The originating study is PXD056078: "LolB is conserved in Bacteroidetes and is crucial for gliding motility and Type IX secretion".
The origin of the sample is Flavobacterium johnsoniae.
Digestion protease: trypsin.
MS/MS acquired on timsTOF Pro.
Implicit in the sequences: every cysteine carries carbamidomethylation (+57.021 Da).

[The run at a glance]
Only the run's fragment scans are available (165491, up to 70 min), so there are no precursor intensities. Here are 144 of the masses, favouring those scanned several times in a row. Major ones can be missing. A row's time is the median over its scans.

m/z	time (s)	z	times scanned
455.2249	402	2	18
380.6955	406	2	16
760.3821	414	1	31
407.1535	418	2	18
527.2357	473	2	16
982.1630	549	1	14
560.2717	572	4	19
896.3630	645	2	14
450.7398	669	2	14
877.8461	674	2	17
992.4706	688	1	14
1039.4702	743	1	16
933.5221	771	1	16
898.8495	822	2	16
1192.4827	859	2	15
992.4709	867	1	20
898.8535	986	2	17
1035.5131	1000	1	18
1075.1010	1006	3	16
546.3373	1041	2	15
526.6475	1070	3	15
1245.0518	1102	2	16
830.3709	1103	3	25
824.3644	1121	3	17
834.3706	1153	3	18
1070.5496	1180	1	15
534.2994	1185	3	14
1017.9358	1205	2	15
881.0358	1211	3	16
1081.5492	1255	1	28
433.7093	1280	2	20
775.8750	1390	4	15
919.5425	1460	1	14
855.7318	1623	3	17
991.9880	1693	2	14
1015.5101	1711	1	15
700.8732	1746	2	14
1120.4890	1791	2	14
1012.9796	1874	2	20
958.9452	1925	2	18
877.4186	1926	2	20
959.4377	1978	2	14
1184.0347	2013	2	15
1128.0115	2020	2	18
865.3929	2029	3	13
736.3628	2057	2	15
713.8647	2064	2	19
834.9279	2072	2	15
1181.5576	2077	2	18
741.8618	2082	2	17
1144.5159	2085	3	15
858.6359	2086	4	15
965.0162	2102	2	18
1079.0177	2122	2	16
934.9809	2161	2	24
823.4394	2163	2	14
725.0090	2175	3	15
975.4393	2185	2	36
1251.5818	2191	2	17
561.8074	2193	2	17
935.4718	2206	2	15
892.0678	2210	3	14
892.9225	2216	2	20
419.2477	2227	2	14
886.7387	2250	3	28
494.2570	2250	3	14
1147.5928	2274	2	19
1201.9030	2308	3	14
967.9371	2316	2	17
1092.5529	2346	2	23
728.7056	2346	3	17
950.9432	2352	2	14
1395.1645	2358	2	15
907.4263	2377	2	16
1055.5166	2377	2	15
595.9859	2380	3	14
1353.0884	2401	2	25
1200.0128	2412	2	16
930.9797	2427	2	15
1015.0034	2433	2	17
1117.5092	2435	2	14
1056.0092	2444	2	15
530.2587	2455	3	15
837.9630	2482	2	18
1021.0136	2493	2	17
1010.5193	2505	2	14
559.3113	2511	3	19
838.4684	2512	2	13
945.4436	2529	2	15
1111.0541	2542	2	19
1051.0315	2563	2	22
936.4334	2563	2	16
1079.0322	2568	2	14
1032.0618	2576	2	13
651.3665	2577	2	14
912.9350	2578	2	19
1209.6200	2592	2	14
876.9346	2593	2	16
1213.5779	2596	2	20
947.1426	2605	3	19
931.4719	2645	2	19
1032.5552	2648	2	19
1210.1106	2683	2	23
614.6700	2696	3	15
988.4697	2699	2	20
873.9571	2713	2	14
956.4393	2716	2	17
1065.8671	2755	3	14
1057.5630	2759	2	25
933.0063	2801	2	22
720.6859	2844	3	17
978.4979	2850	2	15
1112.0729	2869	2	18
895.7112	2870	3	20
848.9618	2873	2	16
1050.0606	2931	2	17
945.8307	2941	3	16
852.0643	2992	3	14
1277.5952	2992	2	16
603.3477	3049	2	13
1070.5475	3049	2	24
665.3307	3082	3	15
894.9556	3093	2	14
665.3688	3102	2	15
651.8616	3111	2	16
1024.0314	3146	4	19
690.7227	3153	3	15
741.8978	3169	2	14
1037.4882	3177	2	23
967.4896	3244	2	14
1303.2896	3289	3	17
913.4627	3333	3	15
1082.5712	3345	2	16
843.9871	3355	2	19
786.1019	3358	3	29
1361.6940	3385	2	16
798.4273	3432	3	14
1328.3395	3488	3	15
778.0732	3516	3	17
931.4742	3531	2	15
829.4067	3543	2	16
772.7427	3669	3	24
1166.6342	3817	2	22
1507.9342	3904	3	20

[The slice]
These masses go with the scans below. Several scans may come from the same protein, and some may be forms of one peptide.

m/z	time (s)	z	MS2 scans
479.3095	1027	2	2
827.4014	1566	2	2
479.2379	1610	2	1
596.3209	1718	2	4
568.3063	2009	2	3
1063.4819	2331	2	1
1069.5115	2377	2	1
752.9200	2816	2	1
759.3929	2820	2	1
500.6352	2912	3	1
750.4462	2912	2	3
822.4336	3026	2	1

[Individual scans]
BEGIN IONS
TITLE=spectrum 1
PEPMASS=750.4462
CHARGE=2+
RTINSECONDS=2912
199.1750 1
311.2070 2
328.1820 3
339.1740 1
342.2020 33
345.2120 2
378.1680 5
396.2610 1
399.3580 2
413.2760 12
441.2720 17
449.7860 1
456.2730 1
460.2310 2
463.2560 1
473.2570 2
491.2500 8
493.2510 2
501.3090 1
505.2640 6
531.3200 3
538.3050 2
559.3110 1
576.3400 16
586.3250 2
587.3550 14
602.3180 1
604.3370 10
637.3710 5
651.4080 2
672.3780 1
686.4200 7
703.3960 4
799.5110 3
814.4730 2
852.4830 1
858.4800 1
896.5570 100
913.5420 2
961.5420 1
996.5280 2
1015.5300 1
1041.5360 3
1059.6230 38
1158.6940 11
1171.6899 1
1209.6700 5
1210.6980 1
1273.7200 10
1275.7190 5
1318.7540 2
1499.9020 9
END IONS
Candidate sequences:
- LIDVYPLVGGNVIK, 0.99
Protein: Membrane fusion protein, cobalt-zinc-cadmium efflux system (SAMN05444388_1217, A0A1M5VXF2)
Assignments: 342.2020 (b3), 378.1680 (internal DVY), 413.2760 (a4), 441.2720 (b4), 491.2500 (internal IDVY), 576.3400 (a5), 586.3250 (b5-H2O), 587.3550 (y6), 604.3370 (b5), 637.3710 (y12++), 686.4200 (y7), 799.5110 (y8), 814.4730 (b7), 896.5570 (y9), 913.5420 (b8), 1059.6230 (y10), 1158.6940 (y11), 1273.7200 (y12)

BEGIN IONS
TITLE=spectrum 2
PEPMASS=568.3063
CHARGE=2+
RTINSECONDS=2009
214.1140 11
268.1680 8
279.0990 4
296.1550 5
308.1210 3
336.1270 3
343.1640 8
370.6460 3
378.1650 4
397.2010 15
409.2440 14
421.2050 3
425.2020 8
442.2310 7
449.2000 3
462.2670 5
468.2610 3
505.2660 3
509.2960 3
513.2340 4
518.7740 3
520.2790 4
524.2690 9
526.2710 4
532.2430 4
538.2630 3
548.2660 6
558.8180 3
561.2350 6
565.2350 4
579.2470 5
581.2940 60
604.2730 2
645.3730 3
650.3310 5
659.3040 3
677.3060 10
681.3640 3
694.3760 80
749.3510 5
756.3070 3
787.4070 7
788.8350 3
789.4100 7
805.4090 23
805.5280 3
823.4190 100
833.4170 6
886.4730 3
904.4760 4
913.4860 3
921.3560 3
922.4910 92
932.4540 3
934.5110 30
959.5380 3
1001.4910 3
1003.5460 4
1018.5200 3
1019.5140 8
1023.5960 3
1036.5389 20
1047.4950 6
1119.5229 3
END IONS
Candidate sequences:
- VNVELGDYVK, 0.99
Protein: Membrane fusion protein, cobalt-zinc-cadmium efflux system (SAMN05444388_1217, A0A1M5VXF2)
Assignments: 279.0990 (internal DY), 296.1550 (b3-NH3), 343.1640 (internal NVE), 378.1650 (internal DYV), 409.2440 (y3), 425.2020 (b4-NH3), 442.2310 (b4), 518.7740 (y9++), 524.2690 (y4), 581.2940 (y5), 694.3760 (y6), 805.4090 (y7-H2O), 823.4190 (y7), 904.4760 (y8-H2O), 922.4910 (y8), 1018.5200 (y9-H2O), 1019.5140 (y9-NH3), 1036.5389 (y9)

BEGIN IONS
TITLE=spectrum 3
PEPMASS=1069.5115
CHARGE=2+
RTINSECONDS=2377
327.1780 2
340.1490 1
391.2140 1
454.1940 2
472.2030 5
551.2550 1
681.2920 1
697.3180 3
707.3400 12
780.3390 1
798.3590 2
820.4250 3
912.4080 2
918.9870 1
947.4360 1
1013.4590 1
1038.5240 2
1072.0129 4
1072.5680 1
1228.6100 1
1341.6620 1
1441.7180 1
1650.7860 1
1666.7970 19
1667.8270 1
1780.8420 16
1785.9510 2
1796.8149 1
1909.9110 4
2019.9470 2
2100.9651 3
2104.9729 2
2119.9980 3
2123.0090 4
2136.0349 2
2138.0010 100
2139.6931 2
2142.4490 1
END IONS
Candidate sequences:
- EVENPQTNTSFALSDNMLK, 0.99
Protein: Membrane fusion protein, cobalt-zinc-cadmium efflux system (SAMN05444388_1217, A0A1M5VXF2)
Assignments: 340.1490 (b3-H2O), 454.1940 (b4-H2O), 472.2030 (b4), 551.2550 (b5-H2O), 697.3180 (b6), 707.3400 (y6), 780.3390 (b7-H2O), 798.3590 (b7), 820.4250 (y7), 912.4080 (b8), 1013.4590 (b9), 1038.5240 (y9), 1441.7180 (y13), 1666.7970 (y15), 1780.8420 (y16), 1909.9110 (y17), 2138.0010 (prec)

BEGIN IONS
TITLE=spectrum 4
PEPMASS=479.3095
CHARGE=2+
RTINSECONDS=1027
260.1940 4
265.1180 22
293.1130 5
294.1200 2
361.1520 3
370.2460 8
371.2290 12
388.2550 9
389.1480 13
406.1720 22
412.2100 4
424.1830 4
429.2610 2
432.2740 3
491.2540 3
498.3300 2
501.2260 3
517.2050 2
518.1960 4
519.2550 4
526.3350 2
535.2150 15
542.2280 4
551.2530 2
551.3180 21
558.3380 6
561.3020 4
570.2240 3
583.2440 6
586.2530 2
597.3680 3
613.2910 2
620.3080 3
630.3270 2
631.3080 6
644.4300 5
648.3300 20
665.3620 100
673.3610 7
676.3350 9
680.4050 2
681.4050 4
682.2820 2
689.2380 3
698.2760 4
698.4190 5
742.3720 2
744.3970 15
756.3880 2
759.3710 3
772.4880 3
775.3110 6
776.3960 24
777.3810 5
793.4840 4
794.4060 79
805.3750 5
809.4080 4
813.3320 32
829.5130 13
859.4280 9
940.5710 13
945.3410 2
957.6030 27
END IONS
Candidate sequences:
- KGQVLATIK, 0.90
Protein: Membrane fusion protein, cobalt-zinc-cadmium efflux system (SAMN05444388_1217, A0A1M5VXF2)
Assignments: 260.1940 (y2), 432.2740 (y4), 526.3350 (b5), 597.3680 (b6), 644.4300 (y6), 680.4050 (b7-H2O), 681.4050 (b7-NH3), 698.4190 (b7), 772.4880 (y7), 793.4840 (b8-H2O), 829.5130 (y8), 957.6030 (prec)
Another precursor seems to contribute: YENYQIK, charge 2, m/z 479.24; its peaks: 293.1130 (b2), 388.2550 (y3), 551.3180 (y4), 665.3620 (y5), 698.2760 (b5)

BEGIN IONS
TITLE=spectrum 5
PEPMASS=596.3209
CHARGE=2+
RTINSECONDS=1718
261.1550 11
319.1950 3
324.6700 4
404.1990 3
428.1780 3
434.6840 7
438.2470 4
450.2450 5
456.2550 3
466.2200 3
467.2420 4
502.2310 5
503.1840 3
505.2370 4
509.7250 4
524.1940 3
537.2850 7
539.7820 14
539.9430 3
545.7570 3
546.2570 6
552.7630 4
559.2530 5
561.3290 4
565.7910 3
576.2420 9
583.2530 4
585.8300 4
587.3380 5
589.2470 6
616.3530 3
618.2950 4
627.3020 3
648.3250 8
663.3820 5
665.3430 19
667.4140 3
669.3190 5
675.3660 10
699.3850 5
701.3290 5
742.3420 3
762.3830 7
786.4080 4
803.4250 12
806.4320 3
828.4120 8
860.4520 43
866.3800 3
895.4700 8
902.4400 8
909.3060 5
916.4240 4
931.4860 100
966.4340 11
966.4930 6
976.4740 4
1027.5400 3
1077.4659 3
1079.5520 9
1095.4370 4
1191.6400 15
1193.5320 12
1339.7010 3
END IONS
Candidate sequences:
- LFAGQNIDVSK, 0.99
Protein: Phenylacetate-CoA ligase (SAMN05444388_101872, A0A1M5HI65)
Assignments: 261.1550 (b2), 539.7820 (y10++), 561.3290 (y5), 675.3660 (y6), 786.4080 (y7-NH3), 803.4250 (y7), 860.4520 (y8), 931.4860 (y9), 1027.5400 (b10-H2O), 1191.6400 (prec)

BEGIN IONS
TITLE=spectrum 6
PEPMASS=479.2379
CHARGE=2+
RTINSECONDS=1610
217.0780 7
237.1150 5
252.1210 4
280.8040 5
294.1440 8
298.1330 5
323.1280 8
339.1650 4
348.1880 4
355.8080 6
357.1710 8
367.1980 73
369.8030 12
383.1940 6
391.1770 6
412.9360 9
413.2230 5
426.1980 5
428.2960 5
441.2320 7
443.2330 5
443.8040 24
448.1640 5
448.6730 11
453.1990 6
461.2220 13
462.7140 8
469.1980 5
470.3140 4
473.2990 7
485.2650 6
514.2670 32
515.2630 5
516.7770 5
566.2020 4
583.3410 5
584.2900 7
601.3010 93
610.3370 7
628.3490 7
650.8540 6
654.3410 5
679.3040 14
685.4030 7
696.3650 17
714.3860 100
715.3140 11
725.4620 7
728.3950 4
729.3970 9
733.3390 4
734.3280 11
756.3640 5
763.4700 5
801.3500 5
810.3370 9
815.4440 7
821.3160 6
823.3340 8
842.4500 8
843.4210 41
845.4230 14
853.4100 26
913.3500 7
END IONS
Candidate sequences:
- NELSFYGK, 0.99
Protein: Membrane fusion protein, cobalt-zinc-cadmium efflux system (SAMN05444388_1217, A0A1M5VXF2)
Assignments: 339.1650 (b3-H2O), 357.1710 (b3), 367.1980 (y3), 426.1980 (b4-H2O), 514.2670 (y4), 601.3010 (y5), 696.3650 (y6-H2O), 714.3860 (y6), 843.4210 (y7)

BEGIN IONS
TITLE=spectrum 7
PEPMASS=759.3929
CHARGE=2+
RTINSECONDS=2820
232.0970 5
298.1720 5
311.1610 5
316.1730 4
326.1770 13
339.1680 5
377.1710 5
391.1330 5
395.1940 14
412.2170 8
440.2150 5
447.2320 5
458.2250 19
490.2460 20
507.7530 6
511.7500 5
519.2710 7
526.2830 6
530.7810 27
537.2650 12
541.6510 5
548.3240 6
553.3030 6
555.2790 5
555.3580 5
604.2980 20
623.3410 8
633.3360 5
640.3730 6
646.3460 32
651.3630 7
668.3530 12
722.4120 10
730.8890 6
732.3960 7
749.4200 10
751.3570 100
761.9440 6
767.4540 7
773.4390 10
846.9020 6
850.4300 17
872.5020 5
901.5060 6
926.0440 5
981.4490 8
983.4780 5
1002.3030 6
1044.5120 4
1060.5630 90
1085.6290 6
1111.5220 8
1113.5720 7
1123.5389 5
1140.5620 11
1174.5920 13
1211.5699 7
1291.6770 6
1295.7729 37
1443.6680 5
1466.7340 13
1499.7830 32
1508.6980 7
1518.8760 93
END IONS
Candidate sequences:
- ETLNPLVFNPMSR, 0.99
Protein: Phenylacetate-CoA ligase (SAMN05444388_101872, A0A1M5HI65)
Assignments: 326.1770 (b3-H2O), 440.2150 (b4-H2O), 458.2250 (b4), 490.2460 (y4), 530.7810 (y9++), 537.2650 (b5-H2O), 555.2790 (b5), 604.2980 (y5), 668.3530 (b6), 749.4200 (b7-H2O), 751.3570 (y6), 850.4300 (y7), 1060.5630 (y9), 1174.5920 (y10)

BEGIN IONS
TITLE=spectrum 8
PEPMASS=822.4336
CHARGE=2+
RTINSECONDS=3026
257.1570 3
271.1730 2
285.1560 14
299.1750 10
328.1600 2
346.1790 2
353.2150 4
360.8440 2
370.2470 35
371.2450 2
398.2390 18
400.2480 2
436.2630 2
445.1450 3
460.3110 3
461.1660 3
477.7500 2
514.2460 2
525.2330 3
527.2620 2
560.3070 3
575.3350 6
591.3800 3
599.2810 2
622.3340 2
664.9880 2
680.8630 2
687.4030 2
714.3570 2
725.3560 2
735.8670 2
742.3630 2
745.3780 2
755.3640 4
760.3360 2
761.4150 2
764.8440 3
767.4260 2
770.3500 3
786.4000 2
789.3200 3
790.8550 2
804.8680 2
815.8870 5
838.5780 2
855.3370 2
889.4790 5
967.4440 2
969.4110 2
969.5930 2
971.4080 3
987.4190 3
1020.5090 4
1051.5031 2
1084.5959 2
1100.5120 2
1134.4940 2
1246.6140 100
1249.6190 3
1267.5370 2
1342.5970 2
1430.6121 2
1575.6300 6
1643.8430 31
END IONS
Candidate sequences:
- VGAGIPEMQWDSILK, 0.99
Protein: Phenylacetate-CoA ligase (SAMN05444388_101872, A0A1M5HI65)
Assignments: 285.1560 (b4), 398.2390 (b5), 460.3110 (y4), 575.3350 (y5), 735.8670 (y13-NH3++), 755.3640 (b8), 761.4150 (y6), 889.4790 (y7), 1020.5090 (y8), 1051.5031 (b10-H2O), 1246.6140 (y10), 1643.8430 (prec)

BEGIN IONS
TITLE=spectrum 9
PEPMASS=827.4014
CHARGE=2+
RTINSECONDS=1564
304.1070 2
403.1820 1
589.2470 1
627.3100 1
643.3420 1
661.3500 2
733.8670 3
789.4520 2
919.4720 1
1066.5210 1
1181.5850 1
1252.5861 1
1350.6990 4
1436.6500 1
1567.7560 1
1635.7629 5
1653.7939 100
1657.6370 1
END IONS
Candidate sequences:
- STDVADFEKQSIDAK, 0.90
Protein: Membrane fusion protein, cobalt-zinc-cadmium efflux system (SAMN05444388_1217, A0A1M5VXF2)
Assignments: 403.1820 (b4), 589.2470 (b6), 643.3420 (y6-H2O), 661.3500 (y6), 789.4520 (y7), 1350.6990 (y12), 1436.6500 (b13), 1653.7939 (prec)

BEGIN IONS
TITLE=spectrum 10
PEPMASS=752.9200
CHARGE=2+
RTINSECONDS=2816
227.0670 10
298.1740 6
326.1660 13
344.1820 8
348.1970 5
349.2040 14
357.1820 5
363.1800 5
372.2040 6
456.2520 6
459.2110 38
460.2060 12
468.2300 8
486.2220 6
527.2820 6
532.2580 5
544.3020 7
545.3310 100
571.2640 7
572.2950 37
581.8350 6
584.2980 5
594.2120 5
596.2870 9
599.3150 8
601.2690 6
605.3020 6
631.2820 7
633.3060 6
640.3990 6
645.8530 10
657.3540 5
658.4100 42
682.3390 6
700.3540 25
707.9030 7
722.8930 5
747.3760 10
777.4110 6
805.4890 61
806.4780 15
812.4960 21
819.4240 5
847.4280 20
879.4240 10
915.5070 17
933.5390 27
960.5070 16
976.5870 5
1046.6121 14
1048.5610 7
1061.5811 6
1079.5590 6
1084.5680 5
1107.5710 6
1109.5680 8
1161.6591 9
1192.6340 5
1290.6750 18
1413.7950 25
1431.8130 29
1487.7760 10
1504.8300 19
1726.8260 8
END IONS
Candidate sequences:
- TLEDLQFLPVTTK, 0.99
Protein: Phenylacetate-CoA ligase (SAMN05444388_101872, A0A1M5HI65)
Assignments: 326.1660 (b3-H2O), 344.1820 (b3), 349.2040 (y3), 459.2110 (b4), 486.2220 (internal EDLQ), 544.3020 (a5), 545.3310 (y5), 572.2950 (b5), 640.3990 (y6-H2O), 645.8530 (y11++), 658.4100 (y6), 682.3390 (b6-H2O), 700.3540 (b6), 805.4890 (y7), 819.4240 (a7), 847.4280 (b7), 933.5390 (y8), 960.5070 (b8), 1046.6121 (y9), 1161.6591 (y10), 1290.6750 (y11), 1504.8300 (prec)

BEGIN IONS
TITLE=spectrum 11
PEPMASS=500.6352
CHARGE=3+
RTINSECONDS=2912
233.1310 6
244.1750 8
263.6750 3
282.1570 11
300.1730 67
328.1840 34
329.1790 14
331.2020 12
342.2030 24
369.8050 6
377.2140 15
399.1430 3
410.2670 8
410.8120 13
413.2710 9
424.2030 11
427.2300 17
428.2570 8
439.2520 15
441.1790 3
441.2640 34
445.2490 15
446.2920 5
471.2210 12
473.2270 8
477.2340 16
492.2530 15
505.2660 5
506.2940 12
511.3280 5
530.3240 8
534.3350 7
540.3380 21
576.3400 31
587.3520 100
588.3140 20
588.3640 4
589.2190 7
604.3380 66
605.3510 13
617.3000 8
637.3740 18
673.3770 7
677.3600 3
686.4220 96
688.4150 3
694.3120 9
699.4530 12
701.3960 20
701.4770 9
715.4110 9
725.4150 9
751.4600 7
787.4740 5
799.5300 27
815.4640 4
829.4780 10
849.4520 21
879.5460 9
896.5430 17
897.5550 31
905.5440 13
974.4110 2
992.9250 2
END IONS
Same neutral mass as scan 1, in a different charge state and at about the same time. The peaks in common include that scan's b3, b4, b5, y6, y7 and y9.
Candidate sequences:
- LIDVYPLVGGNVIK, 0.99
Protein: Membrane fusion protein, cobalt-zinc-cadmium efflux system (SAMN05444388_1217, A0A1M5VXF2)
Assignments: 342.2030 (b3), 441.2640 (b4), 530.3240 (y5), 576.3400 (a5), 587.3520 (y6), 604.3380 (b5), 686.4220 (y7), 701.3960 (b6), 879.5460 (y9-NH3), 896.5430 (y9)

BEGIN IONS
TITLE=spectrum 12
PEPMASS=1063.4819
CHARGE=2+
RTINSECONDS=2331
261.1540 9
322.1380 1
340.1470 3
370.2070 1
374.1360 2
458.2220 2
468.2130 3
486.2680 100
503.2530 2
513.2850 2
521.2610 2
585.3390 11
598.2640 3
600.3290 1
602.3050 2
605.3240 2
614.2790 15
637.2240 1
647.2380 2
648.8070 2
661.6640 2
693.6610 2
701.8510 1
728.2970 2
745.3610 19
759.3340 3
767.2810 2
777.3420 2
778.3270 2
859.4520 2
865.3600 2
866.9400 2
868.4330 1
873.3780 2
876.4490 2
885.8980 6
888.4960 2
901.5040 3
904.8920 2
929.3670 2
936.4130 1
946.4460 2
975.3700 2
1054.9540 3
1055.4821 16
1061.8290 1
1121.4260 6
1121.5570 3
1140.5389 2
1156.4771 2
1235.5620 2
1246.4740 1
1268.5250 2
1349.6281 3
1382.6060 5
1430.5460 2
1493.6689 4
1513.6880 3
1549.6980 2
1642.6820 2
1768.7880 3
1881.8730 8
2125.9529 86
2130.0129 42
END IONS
Candidate sequences:
- EDLQQYNDDFLCVPQNK, 0.99
Protein: Phenylacetate-CoA ligase (SAMN05444388_101872, A0A1M5HI65)
Assignments: 261.1540 (y2), 340.1470 (b3-H2O), 370.2070 (internal LQQ), 468.2130 (b4-H2O), 486.2680 (y4), 503.2530 (y8++), 585.3390 (y5), 614.2790 (b5), 745.3610 (y6), 759.3340 (b6-H2O), 777.3420 (b6), 873.3780 (b7-H2O), 1054.9540 (prec-NH3++), 1121.4260 (b9), 1235.5620 (y10), 1268.5250 (b10), 1349.6281 (y11), 1768.7880 (y14), 1881.8730 (y15), 2125.9529 (prec)

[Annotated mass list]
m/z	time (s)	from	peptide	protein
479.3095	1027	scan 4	KGQVLATIK	Membrane fusion protein, cobalt-zinc-cadmium efflux system (A0A1M5VXF2)
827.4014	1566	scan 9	STDVADFEKQSIDAK	Membrane fusion protein, cobalt-zinc-cadmium efflux system (A0A1M5VXF2)
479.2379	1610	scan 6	NELSFYGK	Membrane fusion protein, cobalt-zinc-cadmium efflux system (A0A1M5VXF2)
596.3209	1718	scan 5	LFAGQNIDVSK	Phenylacetate-CoA ligase (A0A1M5HI65)
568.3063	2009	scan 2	VNVELGDYVK	Membrane fusion protein, cobalt-zinc-cadmium efflux system (A0A1M5VXF2)
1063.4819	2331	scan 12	EDLQQYNDDFLCVPQNK	Phenylacetate-CoA ligase (A0A1M5HI65)
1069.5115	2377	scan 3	EVENPQTNTSFALSDNMLK	Membrane fusion protein, cobalt-zinc-cadmium efflux system (A0A1M5VXF2)
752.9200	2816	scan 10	TLEDLQFLPVTTK	Phenylacetate-CoA ligase (A0A1M5HI65)
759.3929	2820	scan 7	ETLNPLVFNPMSR	Phenylacetate-CoA ligase (A0A1M5HI65)
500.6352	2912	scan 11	LIDVYPLVGGNVIK	Membrane fusion protein, cobalt-zinc-cadmium efflux system (A0A1M5VXF2)
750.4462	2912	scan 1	LIDVYPLVGGNVIK	Membrane fusion protein, cobalt-zinc-cadmium efflux system (A0A1M5VXF2)
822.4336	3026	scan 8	VGAGIPEMQWDSILK	Phenylacetate-CoA ligase (A0A1M5HI65)

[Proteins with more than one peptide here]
- Scans 1, 2, 3, 4, 6, 9 and 11: 6 peptides of Membrane fusion protein, cobalt-zinc-cadmium efflux system (SAMN05444388_1217, A0A1M5VXF2). These scans cover residues 22-40, 54-61 and 69-116 of its 361 residues.
- Scans 5, 7, 8, 10 and 12: 5 peptides of Phenylacetate-CoA ligase (SAMN05444388_101872, A0A1M5HI65). These scans cover residues 38-48, 51-80, 156-170 and 407-419 of its 432 residues.